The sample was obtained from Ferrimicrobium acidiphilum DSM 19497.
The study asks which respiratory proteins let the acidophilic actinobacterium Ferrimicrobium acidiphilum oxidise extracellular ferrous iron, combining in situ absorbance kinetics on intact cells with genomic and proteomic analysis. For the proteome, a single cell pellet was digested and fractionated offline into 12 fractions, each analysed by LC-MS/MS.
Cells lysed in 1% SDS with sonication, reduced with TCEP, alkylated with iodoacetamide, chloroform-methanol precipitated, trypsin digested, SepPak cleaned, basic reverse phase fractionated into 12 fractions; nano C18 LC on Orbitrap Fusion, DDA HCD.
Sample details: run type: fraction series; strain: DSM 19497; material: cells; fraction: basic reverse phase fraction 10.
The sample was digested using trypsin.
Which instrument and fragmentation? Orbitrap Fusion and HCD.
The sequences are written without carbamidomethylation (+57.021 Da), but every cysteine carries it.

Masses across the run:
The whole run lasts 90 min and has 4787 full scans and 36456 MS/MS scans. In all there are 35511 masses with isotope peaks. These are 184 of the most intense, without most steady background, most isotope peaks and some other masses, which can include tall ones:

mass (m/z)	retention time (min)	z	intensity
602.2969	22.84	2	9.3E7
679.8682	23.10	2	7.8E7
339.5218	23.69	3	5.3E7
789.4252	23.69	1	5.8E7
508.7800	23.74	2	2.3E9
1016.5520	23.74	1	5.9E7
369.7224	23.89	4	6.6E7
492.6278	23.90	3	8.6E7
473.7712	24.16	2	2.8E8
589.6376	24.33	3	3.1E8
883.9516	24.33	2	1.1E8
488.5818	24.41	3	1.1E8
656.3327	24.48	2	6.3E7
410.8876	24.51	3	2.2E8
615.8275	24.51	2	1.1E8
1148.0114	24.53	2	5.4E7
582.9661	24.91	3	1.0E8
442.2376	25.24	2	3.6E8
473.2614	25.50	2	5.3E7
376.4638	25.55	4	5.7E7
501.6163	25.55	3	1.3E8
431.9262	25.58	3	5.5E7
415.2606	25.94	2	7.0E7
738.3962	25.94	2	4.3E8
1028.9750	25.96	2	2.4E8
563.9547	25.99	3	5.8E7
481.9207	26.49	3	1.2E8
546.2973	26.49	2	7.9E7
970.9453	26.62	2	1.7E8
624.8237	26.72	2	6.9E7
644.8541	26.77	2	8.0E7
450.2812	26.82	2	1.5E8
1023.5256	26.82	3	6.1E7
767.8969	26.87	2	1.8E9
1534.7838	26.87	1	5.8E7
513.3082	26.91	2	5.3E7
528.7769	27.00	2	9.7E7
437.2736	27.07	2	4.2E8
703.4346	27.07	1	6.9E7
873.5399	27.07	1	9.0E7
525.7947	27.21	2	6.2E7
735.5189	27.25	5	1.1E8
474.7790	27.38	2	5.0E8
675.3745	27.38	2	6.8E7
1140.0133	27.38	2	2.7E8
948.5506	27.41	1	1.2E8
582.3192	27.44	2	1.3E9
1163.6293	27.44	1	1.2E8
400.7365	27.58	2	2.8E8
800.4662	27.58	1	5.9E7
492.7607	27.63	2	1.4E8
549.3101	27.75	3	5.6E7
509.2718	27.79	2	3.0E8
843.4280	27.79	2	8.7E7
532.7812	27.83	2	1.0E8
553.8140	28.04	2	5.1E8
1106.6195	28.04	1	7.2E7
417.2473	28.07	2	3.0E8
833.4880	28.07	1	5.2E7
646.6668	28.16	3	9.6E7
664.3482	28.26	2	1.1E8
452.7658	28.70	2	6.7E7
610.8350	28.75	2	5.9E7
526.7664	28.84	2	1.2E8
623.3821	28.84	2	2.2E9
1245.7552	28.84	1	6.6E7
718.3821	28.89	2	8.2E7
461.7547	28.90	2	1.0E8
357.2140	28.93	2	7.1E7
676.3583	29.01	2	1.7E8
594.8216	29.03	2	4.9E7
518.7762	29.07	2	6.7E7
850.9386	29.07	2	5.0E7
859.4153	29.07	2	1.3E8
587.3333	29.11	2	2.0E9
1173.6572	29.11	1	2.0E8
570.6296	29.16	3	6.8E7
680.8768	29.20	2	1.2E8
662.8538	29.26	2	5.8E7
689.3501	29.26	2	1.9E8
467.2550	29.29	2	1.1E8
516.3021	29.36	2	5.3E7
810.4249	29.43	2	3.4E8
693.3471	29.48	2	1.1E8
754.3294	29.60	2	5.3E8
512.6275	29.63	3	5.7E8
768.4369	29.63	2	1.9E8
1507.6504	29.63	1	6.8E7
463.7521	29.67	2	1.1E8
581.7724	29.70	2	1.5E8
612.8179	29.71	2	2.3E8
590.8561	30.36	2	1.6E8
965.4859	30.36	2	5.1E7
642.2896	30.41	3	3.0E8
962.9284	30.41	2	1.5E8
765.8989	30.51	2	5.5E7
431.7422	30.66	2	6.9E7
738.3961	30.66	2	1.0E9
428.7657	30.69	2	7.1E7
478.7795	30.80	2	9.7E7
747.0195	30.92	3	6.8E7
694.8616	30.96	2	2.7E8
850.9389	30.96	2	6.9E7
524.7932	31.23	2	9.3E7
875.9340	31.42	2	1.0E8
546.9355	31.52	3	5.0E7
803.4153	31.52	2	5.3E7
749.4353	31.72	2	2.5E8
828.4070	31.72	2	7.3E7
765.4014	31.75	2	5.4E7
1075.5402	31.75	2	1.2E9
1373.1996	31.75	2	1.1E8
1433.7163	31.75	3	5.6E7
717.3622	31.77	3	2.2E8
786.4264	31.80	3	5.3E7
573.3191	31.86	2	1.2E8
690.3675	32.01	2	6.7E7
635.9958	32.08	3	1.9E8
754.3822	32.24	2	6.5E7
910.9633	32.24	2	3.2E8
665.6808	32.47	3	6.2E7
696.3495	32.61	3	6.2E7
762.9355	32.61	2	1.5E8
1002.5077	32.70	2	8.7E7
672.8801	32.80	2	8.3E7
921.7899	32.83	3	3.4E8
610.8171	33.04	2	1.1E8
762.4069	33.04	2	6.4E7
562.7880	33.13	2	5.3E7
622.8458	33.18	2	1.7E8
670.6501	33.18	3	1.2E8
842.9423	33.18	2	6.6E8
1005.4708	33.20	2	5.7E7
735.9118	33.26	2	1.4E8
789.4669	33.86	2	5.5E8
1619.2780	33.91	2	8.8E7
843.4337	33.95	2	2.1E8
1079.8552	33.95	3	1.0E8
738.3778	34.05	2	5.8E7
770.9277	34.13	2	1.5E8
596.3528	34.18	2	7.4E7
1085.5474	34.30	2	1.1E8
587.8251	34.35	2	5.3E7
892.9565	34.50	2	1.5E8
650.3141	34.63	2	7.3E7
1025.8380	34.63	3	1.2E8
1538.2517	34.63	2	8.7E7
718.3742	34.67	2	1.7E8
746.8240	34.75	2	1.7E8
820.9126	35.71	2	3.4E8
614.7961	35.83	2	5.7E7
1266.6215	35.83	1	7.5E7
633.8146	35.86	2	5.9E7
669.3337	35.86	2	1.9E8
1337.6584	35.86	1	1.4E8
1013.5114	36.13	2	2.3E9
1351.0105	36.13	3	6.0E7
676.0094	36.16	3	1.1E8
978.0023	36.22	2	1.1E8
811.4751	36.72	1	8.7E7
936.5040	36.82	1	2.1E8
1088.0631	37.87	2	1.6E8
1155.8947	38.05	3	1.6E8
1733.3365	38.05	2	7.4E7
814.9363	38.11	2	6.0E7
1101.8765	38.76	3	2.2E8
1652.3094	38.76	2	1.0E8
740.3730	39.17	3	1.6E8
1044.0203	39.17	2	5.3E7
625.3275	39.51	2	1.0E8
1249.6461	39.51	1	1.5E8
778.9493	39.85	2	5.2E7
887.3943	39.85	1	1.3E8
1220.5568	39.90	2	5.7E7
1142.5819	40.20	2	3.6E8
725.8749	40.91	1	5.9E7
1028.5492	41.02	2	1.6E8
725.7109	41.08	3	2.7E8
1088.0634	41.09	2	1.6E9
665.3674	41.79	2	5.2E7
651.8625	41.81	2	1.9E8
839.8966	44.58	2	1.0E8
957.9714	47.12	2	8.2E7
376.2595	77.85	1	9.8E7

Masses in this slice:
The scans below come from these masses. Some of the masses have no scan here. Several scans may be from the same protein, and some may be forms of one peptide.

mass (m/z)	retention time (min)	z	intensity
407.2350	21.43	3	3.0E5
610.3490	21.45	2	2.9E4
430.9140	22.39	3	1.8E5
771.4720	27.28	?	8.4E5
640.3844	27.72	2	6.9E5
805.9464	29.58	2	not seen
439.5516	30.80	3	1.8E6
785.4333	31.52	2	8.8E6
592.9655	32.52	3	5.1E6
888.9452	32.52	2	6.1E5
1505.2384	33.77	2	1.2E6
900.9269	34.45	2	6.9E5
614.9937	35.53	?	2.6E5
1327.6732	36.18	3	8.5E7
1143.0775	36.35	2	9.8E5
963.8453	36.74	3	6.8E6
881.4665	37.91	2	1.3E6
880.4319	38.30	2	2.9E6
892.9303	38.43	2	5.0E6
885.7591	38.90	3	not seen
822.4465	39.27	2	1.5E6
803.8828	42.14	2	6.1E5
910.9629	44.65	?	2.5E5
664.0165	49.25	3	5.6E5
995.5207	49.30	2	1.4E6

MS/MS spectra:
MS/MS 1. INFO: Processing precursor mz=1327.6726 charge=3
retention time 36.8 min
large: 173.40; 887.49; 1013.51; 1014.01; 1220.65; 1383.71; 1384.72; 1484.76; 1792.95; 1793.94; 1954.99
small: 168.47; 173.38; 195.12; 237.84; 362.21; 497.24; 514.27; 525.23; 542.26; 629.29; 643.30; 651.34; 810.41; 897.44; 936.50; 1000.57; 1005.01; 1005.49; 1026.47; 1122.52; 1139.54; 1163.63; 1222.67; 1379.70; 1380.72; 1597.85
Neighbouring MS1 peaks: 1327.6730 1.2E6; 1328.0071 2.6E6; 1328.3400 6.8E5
Call: not identified

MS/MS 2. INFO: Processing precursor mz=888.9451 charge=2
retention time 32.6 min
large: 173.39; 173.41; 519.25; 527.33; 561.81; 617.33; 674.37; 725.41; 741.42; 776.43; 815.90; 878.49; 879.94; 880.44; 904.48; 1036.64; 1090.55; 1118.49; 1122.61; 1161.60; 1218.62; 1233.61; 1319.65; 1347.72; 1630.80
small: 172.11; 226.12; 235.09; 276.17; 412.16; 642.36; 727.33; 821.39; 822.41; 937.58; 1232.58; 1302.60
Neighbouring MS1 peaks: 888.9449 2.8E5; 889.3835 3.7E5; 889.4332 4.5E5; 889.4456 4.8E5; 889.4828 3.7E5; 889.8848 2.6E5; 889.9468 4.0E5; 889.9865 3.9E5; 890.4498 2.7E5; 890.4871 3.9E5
Call: QWDPQPFHVDPIAAR [fairly confident]
Labelled peaks: internal PQ (226.12); b3-H2O+ (412.16); y5+ (527.33); y10++ (561.81); y11-NH3++ (617.33); y6+ (642.36); y12++ (674.37); y8+ (878.49); prec-H2O++ (879.94); prec-NH3++ (880.44); y10+ (1122.61); y12+ (1347.72)

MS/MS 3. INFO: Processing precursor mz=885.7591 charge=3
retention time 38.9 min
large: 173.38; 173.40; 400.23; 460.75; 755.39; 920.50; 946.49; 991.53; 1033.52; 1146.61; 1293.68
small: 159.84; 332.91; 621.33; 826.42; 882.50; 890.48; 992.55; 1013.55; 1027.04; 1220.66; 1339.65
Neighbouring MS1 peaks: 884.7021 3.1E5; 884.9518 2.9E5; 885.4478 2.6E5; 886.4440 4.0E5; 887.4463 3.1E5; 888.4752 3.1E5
Call: AGEADIVVAGGMESM[Oxidation]TQAPYFLPGAR picked at isotope +1 [doubtful]; AGEADIVVAGGM[Oxidation]ESMTQAPYFLPGAR picked at isotope +1 [doubtful]
Same sequence; the site is what is uncertain.
Labelled peaks for the first candidate: y4+ (400.23); y8++ (460.75); b8+ (755.39); b9+ (826.42); y8+ (920.50); y9+ (991.53); y11+ (1220.66)

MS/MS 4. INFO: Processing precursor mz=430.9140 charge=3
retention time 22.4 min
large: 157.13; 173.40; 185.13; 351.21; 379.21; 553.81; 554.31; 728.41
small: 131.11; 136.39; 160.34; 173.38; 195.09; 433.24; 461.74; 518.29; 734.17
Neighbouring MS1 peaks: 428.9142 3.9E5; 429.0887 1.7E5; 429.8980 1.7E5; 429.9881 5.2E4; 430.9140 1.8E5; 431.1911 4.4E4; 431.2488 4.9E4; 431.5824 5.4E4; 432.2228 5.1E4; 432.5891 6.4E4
Call: AIALGHPIGASGAR [fairly confident]; AIALGHPLGASGAR [doubtful]
Mass alone cannot separate the I and L versions.
Labelled peaks for the first candidate: a2+ (157.13); b2+ (185.13); internal GH (195.09); internal ALGH (379.21); y9++ (433.24); y10++ (461.74); y11++ (518.29); y12++ (553.81); y12++ isotope (554.31); y8+ (728.41)

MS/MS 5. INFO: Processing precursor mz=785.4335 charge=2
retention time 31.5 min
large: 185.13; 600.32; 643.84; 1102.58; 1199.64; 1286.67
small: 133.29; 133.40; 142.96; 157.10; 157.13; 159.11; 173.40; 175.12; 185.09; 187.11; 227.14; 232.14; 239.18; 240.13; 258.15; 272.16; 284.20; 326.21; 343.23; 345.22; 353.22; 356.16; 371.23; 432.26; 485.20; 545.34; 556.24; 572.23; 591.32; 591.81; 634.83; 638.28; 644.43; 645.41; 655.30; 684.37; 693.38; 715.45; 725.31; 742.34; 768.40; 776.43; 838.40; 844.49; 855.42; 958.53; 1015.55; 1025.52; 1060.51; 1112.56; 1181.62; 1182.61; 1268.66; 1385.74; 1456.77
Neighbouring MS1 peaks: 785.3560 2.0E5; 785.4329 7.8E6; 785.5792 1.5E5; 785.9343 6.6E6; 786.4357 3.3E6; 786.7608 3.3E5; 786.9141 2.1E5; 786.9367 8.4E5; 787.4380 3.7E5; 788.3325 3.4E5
Call: LAVSPSGNEAVLSIGR [confident]
Labelled peaks: internal SP-CO (157.10); a2+ (157.13); internal VS-CO (159.11); y1+ (175.12); internal SP (185.09); b2+ (185.13); internal VS (187.11); y2+ (232.14); internal AVS-H2O (240.13); internal AVS (258.15); b3+ (284.20); a4+ (343.23); y3+ (345.22); b4-H2O+ (353.22); internal PSGN (356.16); b4+ (371.23); y4+ (432.26); internal PSGNE (485.20); y5+ (545.34); internal PSGNEA (556.24); y12-H2O++ (591.32); y12-NH3++ (591.81); y12++ (600.32); y13-H2O++ (634.83); y13++ (643.84); y14-H2O++ (684.37); y14++ (693.38); y7+ (715.45); prec-H2O++ (776.43); b9-NH3+ (838.40); y8+ (844.49); b9+ (855.42); y9+ (958.53); y10+ (1015.55); b11+ (1025.52); y11+ (1102.58); y12-H2O+ (1181.62); y12-NH3+ (1182.61); y12+ (1199.64); y13-H2O+ (1268.66); y13+ (1286.67); y14+ (1385.74); y15+ (1456.77)

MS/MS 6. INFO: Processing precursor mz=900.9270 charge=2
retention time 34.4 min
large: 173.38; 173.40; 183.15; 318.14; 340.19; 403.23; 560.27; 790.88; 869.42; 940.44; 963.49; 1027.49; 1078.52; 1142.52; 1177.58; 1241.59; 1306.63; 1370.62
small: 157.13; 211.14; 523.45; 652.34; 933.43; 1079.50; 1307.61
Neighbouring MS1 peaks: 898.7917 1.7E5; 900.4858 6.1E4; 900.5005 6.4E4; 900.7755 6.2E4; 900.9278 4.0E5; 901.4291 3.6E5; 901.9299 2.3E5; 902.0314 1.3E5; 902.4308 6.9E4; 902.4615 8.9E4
Call: YGPIEVDSASM[Oxidation]IEFAR [confident]
Labelled peaks: internal PI-CO (183.15); internal PI (211.14); b3+ (318.14); internal PIE (340.19); b5+ (560.27); y14++ (790.88); y7+ (869.42); y8+ (940.44); y9-CH4SO+ (963.49); y9+ (1027.49); y10-CH4SO+ (1078.52); y10+ (1142.52); y11-CH4SO+ (1177.58); y11+ (1241.59); y12-CH4SO+ (1306.63); y12+ (1370.62)

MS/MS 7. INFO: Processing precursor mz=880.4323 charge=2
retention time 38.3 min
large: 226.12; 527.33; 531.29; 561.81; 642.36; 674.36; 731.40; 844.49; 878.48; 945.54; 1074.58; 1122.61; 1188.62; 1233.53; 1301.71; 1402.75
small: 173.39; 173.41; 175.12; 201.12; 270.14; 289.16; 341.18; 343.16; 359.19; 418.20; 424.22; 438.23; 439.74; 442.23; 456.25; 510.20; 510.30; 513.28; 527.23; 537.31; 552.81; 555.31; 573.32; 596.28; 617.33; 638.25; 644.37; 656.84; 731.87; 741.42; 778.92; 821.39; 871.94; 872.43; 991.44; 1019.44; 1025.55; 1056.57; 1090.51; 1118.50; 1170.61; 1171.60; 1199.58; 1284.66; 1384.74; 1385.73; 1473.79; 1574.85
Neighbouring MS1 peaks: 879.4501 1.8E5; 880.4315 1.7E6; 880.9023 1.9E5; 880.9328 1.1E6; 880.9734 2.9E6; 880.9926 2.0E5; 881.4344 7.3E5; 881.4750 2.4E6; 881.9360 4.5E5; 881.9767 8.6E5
Relative to scan 2, the neutral mass is about 17.03 Da lighter. The peaks in common include scan 2's y5+, y6+, y8+, y10+, y10++ and y12++.
Call: [Gln->pyro-Glu]-QWDPQPFHVDPIAAR [confident]
Labelled peaks: y1+ (175.12); y8++ (439.74); b4+ (510.20); y9++ (513.28); y5+ (527.33); y10-H2O++ (552.81); y10++ (561.81); internal PFHVD (596.28); y11-NH3++ (617.33); b5+ (638.25); y6+ (642.36); y12++ (674.36); y13++ (731.87); y7+ (741.42); y8+ (878.48); a8+ (991.44); b8+ (1019.44); y9+ (1025.55); a9+ (1090.51); b9+ (1118.50); y10+ (1122.61); b10+ (1233.53)

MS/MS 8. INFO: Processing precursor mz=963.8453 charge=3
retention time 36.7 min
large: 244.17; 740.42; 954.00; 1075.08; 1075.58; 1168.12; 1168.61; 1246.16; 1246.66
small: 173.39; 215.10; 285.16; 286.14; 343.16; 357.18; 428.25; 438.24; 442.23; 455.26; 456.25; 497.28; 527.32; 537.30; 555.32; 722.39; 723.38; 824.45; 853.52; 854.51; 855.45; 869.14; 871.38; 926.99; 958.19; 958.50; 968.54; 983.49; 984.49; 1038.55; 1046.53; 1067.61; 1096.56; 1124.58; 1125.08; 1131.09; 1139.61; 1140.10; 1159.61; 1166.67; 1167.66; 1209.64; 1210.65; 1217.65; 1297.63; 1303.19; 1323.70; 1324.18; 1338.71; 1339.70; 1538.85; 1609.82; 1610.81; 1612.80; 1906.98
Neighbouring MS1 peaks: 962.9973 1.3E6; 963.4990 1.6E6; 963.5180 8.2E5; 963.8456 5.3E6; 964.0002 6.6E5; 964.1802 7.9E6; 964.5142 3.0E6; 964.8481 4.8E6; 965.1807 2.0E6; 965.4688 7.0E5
Call: VN[Deamidated]ALGVGQPSIGQ[Deamidated]QGSDIVVDLPGVKDPK [tentative]; VN[Deamidated]ALGVGQPSIGQQ[Deamidated]GSDIVVDLPGVKDPK [tentative]
Same sequence; the site is what is uncertain.
Labelled peaks for the first candidate: b2+ (215.10); y2+ (244.17); internal VGQ (285.16); b3+ (286.14); internal N[Deamidated]ALG (357.18); a5+ (428.25); b5-H2O+ (438.24); b5+ (456.25); internal PGVKD (497.28); a6+ (527.32); b6-H2O+ (537.30); b6+ (555.32); b8-H2O+ (722.39); y8+ (853.52); y18++ (926.99); y9+ (968.54); y10+ (1067.61); y21++ (1075.58); y22-NH3++ (1131.09); y22++ (1139.61); y22++ isotope (1140.10); y23-NH3++ (1159.61); y11+ (1166.67); y23++ (1168.12); y23++ isotope (1168.61); y24++ (1217.65); y25++ (1246.16); y25++ isotope (1246.66); b27++ (1323.70); y15+ (1538.85)

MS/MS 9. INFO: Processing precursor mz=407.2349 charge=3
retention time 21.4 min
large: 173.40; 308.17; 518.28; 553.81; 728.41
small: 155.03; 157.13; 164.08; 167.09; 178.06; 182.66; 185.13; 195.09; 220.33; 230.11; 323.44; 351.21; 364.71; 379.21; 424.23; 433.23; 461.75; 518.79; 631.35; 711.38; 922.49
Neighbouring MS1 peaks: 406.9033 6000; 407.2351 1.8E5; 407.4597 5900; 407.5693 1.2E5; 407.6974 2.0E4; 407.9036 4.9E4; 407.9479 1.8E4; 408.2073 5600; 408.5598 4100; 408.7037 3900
Against scan 4, this peptide measures about 71.04 Da lighter. Recurring here: that scan's y8+, y9++, y10++ and y12++.
Call: IALGHPIGASGAR [fairly confident]; IALGHPLGASGAR [doubtful]
Mass alone cannot separate the I and L versions.
Labelled peaks for the first candidate: a2+ (157.13); internal GH-CO (167.09); b2+ (185.13); internal GH (195.09); internal LGH (308.17); y8++ (364.71); internal ALGH (379.21); y9-H2O++ (424.23); y9++ (433.23); y10++ (461.75); y6+ (518.28); y12++ (553.81); y7+ (631.35); y8-NH3+ (711.38); y8+ (728.41); y10+ (922.49)

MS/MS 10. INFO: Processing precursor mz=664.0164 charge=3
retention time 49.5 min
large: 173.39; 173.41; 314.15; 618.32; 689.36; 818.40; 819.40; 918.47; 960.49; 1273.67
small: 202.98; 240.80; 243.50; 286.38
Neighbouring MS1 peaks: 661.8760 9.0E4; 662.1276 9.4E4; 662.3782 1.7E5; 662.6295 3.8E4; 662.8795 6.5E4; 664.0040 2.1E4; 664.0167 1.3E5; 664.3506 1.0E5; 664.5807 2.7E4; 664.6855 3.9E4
Call: DTSSITLLELVEAGEGSLR [tentative]
Labelled peaks: y6+ (618.32); y7+ (689.36); y8+ (818.40); b9+ (960.49)

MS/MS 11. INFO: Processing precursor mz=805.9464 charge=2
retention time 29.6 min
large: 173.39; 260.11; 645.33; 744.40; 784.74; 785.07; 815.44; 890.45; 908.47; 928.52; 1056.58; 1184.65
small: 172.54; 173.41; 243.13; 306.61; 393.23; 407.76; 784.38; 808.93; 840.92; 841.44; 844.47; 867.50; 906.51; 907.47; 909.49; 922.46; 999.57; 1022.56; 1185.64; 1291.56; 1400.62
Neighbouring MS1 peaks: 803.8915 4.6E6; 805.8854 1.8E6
Call: LALEQGAIAVPASQSR [fairly confident]
Labelled peaks: internal LE (243.13); y6+ (645.33); y7+ (744.40); y8+ (815.44); b9+ (867.50); y9+ (928.52); y10+ (999.57); y11+ (1056.58); y12+ (1184.65)

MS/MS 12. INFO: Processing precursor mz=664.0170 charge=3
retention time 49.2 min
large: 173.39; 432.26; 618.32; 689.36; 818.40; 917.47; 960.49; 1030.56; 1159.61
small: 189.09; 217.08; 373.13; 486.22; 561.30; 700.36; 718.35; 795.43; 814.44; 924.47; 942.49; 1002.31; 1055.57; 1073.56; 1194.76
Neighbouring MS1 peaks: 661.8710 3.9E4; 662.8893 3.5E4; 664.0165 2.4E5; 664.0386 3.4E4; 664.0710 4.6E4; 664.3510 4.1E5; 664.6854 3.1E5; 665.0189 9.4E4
Call: DTSSITLLELVEAGEGSLR [confident]
Labelled peaks: a2+ (189.09); b2+ (217.08); b4-H2O+ (373.13); y4+ (432.26); b5-H2O+ (486.22); y5+ (561.30); y6+ (618.32); y7+ (689.36); b7-H2O+ (700.36); b7+ (718.35); y8+ (818.40); y9+ (917.47); b9-H2O+ (942.49); b9+ (960.49); y10+ (1030.56); b10-H2O+ (1055.57); b10+ (1073.56); y11+ (1159.61)

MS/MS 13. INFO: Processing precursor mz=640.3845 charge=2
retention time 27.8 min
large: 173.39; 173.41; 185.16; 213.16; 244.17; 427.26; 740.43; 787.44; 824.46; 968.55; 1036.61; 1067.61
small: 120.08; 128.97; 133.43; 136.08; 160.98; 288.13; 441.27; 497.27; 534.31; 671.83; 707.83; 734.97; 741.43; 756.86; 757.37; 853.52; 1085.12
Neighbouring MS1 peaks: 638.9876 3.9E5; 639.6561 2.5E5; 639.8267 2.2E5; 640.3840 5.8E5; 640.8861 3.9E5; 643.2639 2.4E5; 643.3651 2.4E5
Call: IVVDLPGVKDPK [fairly confident]
Labelled peaks: a2+ (185.16); b2+ (213.16); y2+ (244.17); b4+ (427.26); internal PGVKD (497.27); y10++ (534.31); y7+ (740.43); y8+ (853.52); y9+ (968.55); b10+ (1036.61); y10+ (1067.61)

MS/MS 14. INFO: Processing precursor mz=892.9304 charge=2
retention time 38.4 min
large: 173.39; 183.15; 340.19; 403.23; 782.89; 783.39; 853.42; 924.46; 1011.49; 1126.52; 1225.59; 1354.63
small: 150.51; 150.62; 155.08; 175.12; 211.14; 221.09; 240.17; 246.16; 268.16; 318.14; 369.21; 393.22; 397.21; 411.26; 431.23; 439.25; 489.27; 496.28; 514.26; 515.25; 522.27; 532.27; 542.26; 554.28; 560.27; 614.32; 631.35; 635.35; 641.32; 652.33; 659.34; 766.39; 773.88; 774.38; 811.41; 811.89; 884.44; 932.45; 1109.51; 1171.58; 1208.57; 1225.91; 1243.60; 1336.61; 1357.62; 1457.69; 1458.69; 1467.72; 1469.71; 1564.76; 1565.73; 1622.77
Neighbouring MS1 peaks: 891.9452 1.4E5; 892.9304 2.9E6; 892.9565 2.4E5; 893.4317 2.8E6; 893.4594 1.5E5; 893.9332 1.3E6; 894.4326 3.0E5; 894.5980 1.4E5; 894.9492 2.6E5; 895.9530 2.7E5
Relative to scan 6, this peptide measures about 15.99 Da lighter. Shared peaks include scan 6's b3+ and b5+. Moved by the same mass: scan 6's y7+ to 853.42, y8+ to 924.46, y9+ to 1011.49, y10+ to 1126.52, y11+ to 1225.59.
Call: YGPIEVDSASMIEFAR [confident]
Labelled peaks: internal GP (155.08); y1+ (175.12); internal PI-CO (183.15); internal PI (211.14); b2+ (221.09); y2+ (246.16); internal GPI (268.16); b3+ (318.14); internal PIE (340.19); y3+ (393.22); internal GPIE (397.21); a4+ (403.23); b4+ (431.23); internal PIEV (439.25); y4+ (522.27); a5+ (532.27); b5-H2O+ (542.26); internal PIEVD (554.28); b5+ (560.27); a6+ (631.35); y5+ (635.35); b6+ (659.34); y6+ (766.39); y14-H2O++ (773.88); b7+ (774.38); y14++ (782.89); y14++ isotope (783.39); y7+ (853.42); y8+ (924.46); y9+ (1011.49); y10+ (1126.52); y11-NH3+ (1208.57); y11+ (1225.59); y12-H2O+ (1336.61); y12+ (1354.63); y13+ (1467.72); y14+ (1564.76)

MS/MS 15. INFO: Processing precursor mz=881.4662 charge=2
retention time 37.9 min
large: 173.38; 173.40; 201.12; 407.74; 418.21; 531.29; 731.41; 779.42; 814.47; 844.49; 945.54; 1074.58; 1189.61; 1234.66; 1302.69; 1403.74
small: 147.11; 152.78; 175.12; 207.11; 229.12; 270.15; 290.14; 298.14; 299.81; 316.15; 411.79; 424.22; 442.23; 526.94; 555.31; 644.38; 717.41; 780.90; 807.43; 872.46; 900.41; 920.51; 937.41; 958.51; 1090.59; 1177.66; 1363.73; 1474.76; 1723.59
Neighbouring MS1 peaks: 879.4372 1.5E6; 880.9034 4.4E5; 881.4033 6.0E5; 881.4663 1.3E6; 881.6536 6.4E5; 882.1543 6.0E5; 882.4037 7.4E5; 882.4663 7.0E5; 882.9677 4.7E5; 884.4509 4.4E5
Call: VSTATLN[Deamidated]ETISIIQN[Deamidated]R [leaning]; VSTATLN[Deamidated]ETISIIQ[Deamidated]NR [doubtful]
Same sequence; the site is what is uncertain.
Labelled peaks for the first candidate: y1+ (175.12); internal IS (201.12); internal LN[Deamidated] (229.12); b3-H2O+ (270.15); y2+ (290.14); y3+ (418.21); b5-H2O+ (442.23); y4+ (531.29); b6-H2O+ (555.31); y5+ (644.38); y6+ (731.41); y14-H2O++ (779.42); y7+ (844.49); prec-H2O++ (872.46); y8+ (945.54); y9+ (1074.58); y10+ (1189.61); y11+ (1302.69); y12+ (1403.74); y13+ (1474.76)

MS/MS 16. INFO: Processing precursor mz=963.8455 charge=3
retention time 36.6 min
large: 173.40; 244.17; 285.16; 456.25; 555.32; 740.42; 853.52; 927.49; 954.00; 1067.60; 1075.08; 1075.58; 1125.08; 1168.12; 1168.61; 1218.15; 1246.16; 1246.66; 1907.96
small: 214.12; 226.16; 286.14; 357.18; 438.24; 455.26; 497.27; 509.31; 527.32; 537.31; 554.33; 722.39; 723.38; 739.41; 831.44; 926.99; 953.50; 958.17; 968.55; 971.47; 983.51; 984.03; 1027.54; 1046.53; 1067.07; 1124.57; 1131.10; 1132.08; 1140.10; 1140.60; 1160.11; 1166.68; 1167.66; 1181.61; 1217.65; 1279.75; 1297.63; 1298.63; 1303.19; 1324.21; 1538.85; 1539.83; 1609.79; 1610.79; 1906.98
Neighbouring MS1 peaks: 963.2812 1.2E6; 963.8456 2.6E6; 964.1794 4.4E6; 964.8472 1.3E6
Call: VNALGVGQPSIGQ[Deamidated]Q[Deamidated]GSDIVVDLPGVKDPK [doubtful]; VNALGVGQ[Deamidated]PSIGQ[Deamidated]QGSDIVVDLPGVKDPK [doubtful]; VNALGVGQ[Deamidated]PSIGQQ[Deamidated]GSDIVVDLPGVKDPK [doubtful]
Same sequence; the site is what is uncertain.
Labelled peaks for the first candidate: b2+ (214.12); y2-H2O+ (226.16); y2+ (244.17); b3+ (285.16); b5-NH3+ (438.24); b5+ (455.26); internal PGVKD (497.27); b6-NH3+ (537.31); b6+ (554.33); b8-NH3+ (722.39); b8+ (739.41); y7+ (740.42); y8+ (853.52); y18++ (927.49); prec-NH3+++ (958.17); y9+ (968.55); y19++ (984.03); y20++ (1027.54); y21-H2O++ (1067.07); y10+ (1067.60); b12-H2O+ (1075.58); y22-H2O++ (1131.10); y22++ (1140.10); y22++ isotope (1140.60); y23-NH3++ (1160.11); y11+ (1166.68); y23++ (1168.61); y24++ (1218.15); y25++ (1246.66); y12+ (1279.75); y26++ (1303.19); y15+ (1538.85); b17+ (1610.79)

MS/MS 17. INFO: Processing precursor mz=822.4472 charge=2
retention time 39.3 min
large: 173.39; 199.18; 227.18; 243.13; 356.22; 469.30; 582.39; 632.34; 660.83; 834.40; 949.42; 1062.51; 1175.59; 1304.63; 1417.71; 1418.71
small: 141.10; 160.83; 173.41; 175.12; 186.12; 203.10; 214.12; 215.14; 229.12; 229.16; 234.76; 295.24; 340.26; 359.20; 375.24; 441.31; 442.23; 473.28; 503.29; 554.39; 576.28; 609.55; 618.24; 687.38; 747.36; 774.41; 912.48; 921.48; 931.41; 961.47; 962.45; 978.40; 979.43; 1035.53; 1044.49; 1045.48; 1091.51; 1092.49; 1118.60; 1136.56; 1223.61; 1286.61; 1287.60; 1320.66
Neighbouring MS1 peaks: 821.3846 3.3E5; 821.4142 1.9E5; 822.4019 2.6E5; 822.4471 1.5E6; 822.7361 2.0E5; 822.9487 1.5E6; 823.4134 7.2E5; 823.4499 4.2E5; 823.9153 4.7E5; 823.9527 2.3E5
Call: LILELIDSDEQSIR [confident]
Labelled peaks: y1+ (175.12); a2+ (199.18); internal LE-CO (215.14); b2+ (227.18); internal ID (229.12); internal LE (243.13); b3+ (340.26); internal ILE (356.22); y3+ (375.24); a4+ (441.31); b4+ (469.30); y4+ (503.29); a5+ (554.39); b5+ (582.39); y5+ (632.34); y6+ (747.36); y7+ (834.40); y8-H2O+ (931.41); y8+ (949.42); y9-H2O+ (1044.49); y9-NH3+ (1045.48); y9+ (1062.51); y10+ (1175.59); y11-H2O+ (1286.61); y11-NH3+ (1287.60); y11+ (1304.63); y12+ (1417.71); y12+ isotope (1418.71)

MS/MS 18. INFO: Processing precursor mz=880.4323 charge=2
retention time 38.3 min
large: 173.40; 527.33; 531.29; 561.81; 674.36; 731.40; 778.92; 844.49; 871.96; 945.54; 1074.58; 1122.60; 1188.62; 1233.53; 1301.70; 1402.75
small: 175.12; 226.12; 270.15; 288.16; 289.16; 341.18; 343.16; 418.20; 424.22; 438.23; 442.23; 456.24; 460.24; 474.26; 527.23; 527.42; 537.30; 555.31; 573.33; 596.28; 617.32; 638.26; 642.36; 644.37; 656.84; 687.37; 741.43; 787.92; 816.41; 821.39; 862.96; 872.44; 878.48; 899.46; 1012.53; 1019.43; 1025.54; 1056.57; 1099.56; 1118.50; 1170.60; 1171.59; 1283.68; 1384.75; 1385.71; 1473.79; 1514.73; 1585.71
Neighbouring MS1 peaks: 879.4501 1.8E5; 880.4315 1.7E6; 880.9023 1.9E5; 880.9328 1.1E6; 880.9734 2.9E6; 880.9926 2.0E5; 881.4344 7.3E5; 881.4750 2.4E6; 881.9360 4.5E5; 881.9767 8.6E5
Same precursor as scan 7 and at about the same time. Shared peaks include that scan's y5+, y6+, y7+, y8+, y9+, y10+, y10++ and y12++.
Call: [Gln->pyro-Glu]-QWDPQPFHVDPIAAR [confident]
Labelled peaks: y1+ (175.12); y5+ (527.33); y10++ (561.81); internal PFHVD (596.28); y11-NH3++ (617.32); b5+ (638.26); y6+ (642.36); y12++ (674.36); y7+ (741.43); y8+ (878.48); b8+ (1019.43); y9+ (1025.54); b9+ (1118.50); y10+ (1122.60); b10+ (1233.53)

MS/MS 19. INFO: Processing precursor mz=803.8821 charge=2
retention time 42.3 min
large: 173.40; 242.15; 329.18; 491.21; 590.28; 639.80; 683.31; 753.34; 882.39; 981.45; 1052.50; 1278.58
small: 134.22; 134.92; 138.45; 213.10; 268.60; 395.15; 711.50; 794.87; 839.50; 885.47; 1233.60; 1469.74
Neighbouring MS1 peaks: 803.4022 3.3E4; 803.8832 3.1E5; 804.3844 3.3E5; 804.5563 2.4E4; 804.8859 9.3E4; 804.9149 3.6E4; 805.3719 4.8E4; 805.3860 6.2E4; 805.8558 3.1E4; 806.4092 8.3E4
Call: AGLSPEAVEYVFMGH [confident]
Labelled peaks: y2+ (213.10); b3+ (242.15); b4+ (329.18); y4+ (491.21); y5+ (590.28); y11++ (639.80); y12++ (683.31); y6+ (753.34); y7+ (882.39); y8+ (981.45); y9+ (1052.50); y11+ (1278.58)

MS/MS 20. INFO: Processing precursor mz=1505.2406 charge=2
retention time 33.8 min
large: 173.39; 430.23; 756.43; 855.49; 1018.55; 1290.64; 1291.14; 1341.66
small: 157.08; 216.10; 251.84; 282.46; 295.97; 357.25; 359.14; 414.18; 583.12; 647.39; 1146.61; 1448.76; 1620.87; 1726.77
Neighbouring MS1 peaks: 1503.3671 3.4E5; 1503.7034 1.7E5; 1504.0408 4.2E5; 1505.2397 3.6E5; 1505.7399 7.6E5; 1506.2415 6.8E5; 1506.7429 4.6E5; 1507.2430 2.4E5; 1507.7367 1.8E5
Call: SQLTPTCPTSTTNTASTLQ[Deamidated]YVPSTNPLK [tentative]; SQLTPTCPTSTTN[Deamidated]TASTLQYVPSTNPLK [doubtful]
Same sequence; the site is what is uncertain.
Labelled peaks for the first candidate: b2+ (216.10); y3+ (357.25); internal PTC (359.14); b4+ (430.23); y7+ (756.43); y8+ (855.49); y9+ (1018.55); y24++ (1290.64); y24++ isotope (1291.14); y13+ (1448.76); y15+ (1620.87)

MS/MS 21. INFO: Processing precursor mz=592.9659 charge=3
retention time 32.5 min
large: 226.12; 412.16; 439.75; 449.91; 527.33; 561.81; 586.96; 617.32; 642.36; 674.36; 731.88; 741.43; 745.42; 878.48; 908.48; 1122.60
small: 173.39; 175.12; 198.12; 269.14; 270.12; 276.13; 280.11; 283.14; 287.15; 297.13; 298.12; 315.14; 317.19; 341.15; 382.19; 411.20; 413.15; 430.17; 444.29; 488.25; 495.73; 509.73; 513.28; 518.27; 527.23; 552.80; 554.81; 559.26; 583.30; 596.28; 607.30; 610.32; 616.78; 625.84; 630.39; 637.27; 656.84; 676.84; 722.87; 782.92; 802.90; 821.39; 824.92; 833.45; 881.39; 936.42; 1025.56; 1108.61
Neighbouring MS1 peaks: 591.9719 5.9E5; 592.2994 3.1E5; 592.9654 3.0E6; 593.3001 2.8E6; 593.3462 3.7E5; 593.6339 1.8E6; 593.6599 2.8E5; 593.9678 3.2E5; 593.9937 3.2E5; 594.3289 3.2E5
The same neutral mass as scan 2, at another charge and at about the same time. Shared peaks include scan 2's y5+, y6+, y8+, y10+, y10++ and y12++.
Call: QWDPQPFHVDPIAAR [confident]
Labelled peaks: y1+ (175.12); internal PQ-CO (198.12); internal PQ (226.12); a2+ (287.15); b2-H2O+ (297.13); b2-NH3+ (298.12); b2+ (315.14); y3+ (317.19); internal DPQ (341.15); internal PFH (382.19); b3-H2O+ (412.16); b3-NH3+ (413.15); b3+ (430.17); y8++ (439.75); y12+++ (449.91); y13+++ (488.25); b8-H2O++ (509.73); y9++ (513.28); y5+ (527.33); y10-H2O++ (552.80); b9-H2O++ (559.26); y10++ (561.81); prec-H2O+++ (586.96); internal PFHVD (596.28); internal PQPFH (607.30); b10-H2O++ (616.78); y11-NH3++ (617.32); y11++ (625.84); b5-H2O+ (637.27); y6+ (642.36); y12++ (674.36); y13-H2O++ (722.87); y13++ (731.88); y7+ (741.43); y14++ (824.92); y8+ (878.48); b7-H2O+ (881.39); y9+ (1025.56); y10+ (1122.60)
Probable second peptide in the scan: GAFYDSVGVLR/2 at m/z 592.31, with b3+ (276.13); y4+ (444.29); y6+ (630.39); y7+ (745.42); y8+ (908.48)

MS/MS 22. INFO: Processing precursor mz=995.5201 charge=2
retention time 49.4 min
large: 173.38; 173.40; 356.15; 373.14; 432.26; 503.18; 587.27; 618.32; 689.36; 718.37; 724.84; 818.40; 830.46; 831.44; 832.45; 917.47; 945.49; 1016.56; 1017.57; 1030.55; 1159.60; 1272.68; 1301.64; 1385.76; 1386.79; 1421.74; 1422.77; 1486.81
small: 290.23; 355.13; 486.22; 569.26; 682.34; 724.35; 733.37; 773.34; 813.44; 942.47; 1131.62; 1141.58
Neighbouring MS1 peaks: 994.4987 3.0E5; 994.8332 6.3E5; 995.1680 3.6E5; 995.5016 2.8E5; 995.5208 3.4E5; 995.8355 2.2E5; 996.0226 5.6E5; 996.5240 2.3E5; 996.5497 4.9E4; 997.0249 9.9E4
The same neutral mass as scan 12, in a different charge state and at about the same time. Shared peaks include that scan's b7+, y4+, y6+, y7+, y8+, y9+, y10+ and y11+.
Call: DTSSITLLELVEAGEGSLR [confident]
Labelled peaks: b4-H2O+ (373.14); y4+ (432.26); b5-H2O+ (486.22); b6-H2O+ (587.27); y6+ (618.32); y7+ (689.36); b7+ (718.37); b8-H2O+ (813.44); y8+ (818.40); b8+ (831.44); y9+ (917.47); b9-H2O+ (942.47); y10+ (1030.55); y11-H2O+ (1141.58); y11+ (1159.60); y12+ (1272.68); y13+ (1385.76); y14+ (1486.81)
Probable second peptide in the scan: RFEAGGVLDPEEM[Oxidation]IYELAIVDLTDAAK/3 at m/z 994.50, with y7+ (733.37); b8+ (830.46); y8+ (832.45); y10+ (1016.56)

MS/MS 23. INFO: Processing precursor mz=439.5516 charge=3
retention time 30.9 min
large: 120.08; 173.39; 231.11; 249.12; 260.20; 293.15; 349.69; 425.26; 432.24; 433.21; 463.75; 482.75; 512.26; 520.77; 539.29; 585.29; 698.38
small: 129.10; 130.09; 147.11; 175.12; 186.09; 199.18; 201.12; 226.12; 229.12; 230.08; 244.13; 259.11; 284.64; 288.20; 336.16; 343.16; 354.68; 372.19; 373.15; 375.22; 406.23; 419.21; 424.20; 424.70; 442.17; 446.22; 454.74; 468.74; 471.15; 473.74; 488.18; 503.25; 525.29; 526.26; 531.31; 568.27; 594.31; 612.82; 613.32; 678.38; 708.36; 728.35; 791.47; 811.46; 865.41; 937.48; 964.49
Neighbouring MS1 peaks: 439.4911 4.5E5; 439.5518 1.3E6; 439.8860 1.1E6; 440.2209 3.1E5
Call: EFNDLICHLR [confident]
Labelled peaks: immonium F (120.08); y1+ (175.12); internal DL-CO (201.12); internal DL (229.12); internal ND (230.08); a2+ (249.12); b2-H2O+ (259.11); y4-NH3++ (284.64); y2+ (288.20); y4++ (293.15); internal NDL (343.16); y5++ (349.69); b3-H2O+ (373.15); y6++ (406.23); y3+ (425.26); y7-H2O++ (454.74); y7++ (463.75); b4-H2O+ (488.18); y8-NH3++ (512.26); y8++ (520.77); y4-NH3+ (568.27); y4+ (585.29); y9++ (594.31); y5+ (698.38); y6+ (811.46)

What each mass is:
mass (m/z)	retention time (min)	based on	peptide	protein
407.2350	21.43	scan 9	IALGHPIGASGAR	Probable acetyl-CoA acetyltransferase (A0A0D8FTW0)
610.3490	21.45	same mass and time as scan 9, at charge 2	IALGHPIGASGAR	Probable acetyl-CoA acetyltransferase (A0A0D8FTW0)
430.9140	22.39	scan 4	AIALGHPIGASGAR	Probable acetyl-CoA acetyltransferase (A0A0D8FTW0)
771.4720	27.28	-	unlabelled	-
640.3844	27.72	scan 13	IVVDLPGVKDPK	secD
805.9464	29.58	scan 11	LALEQGAIAVPASQSR	WD40-like Beta Propeller Repeat protein (A0A0D8FXK3)
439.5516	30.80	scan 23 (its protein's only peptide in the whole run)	EFNDLICHLR	boxC (rests on one peptide)
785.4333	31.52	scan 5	LAVSPSGNEAVLSIGR	WD40-like Beta Propeller Repeat protein (A0A0D8FXK3)
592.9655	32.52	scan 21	QWDPQPFHVDPIAAR	Bifunctional aldehyde dehydrogenase/enoyl-CoA hydratase (A0A0D8FY84)
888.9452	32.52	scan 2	QWDPQPFHVDPIAAR	Bifunctional aldehyde dehydrogenase/enoyl-CoA hydratase (A0A0D8FY84)
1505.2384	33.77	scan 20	SQLTPTCPTSTTNTASTLQ[Deamidated]YVPSTNPLK (only a guess)	secD, if the peptide is right
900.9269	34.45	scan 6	YGPIEVDSASM[Oxidation]IEFAR	Bifunctional aldehyde dehydrogenase/enoyl-CoA hydratase (A0A0D8FY84)
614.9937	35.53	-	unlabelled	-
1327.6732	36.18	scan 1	unlabelled	-
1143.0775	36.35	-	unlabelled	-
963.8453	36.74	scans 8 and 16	VN[Deamidated]ALGVGQPSIGQ[Deamidated]QGSDIVVDLPGVKDPK (site uncertain)	secD
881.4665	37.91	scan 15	VSTATLN[Deamidated]ETISIIQN[Deamidated]R (site uncertain)	secD
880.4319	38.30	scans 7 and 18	[Gln->pyro-Glu]-QWDPQPFHVDPIAAR	Bifunctional aldehyde dehydrogenase/enoyl-CoA hydratase (A0A0D8FY84)
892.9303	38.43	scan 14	YGPIEVDSASMIEFAR	Bifunctional aldehyde dehydrogenase/enoyl-CoA hydratase (A0A0D8FY84)
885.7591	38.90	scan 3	AGEADIVVAGGMESM[Oxidation]TQAPYFLPGAR picked at isotope +1 (only a guess)	Probable acetyl-CoA acetyltransferase (A0A0D8FTW0), if the peptide is right
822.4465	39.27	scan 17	LILELIDSDEQSIR	iscR
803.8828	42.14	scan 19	AGLSPEAVEYVFMGH	Probable acetyl-CoA acetyltransferase (A0A0D8FTW0)
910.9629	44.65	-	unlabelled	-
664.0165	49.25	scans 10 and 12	DTSSITLLELVEAGEGSLR	iscR
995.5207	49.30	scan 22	DTSSITLLELVEAGEGSLR	iscR

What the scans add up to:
- Scans 2, 6, 7, 14, 18 and 21: 2 peptides of Bifunctional aldehyde dehydrogenase/enoyl-CoA hydratase (FEAC_01770, A0A0D8FY84). These scans cover residues 17-47 of its 151 residues.
- Scans 4, 9 and 19: 3 peptides of Probable acetyl-CoA acetyltransferase (FEAC_16510, A0A0D8FTW0). These scans cover residues 41-55 and 344-357 of its 393 residues. Scan 3 may belong here too.
- Scans 5 and 11: 2 peptides of WD40-like Beta Propeller Repeat protein (FEAC_03170, A0A0D8FXK3). These scans cover residues 188-203 and 294-309 of its 331 residues.
- Scans 8, 13, 15 and 16: 3 peptides of Protein translocase subunit SecD (secD, A0A0D8FXC6). These scans cover residues 51-95 of its 500 residues. Scan 20 may belong here too.
- Scans 12, 17 and 22: 2 peptides of HTH-type transcriptional regulator IscR (iscR, A0A0D8FUL1). These scans cover residues 73-91 and 215-228 of its 281 residues. Scan 10 may belong here too.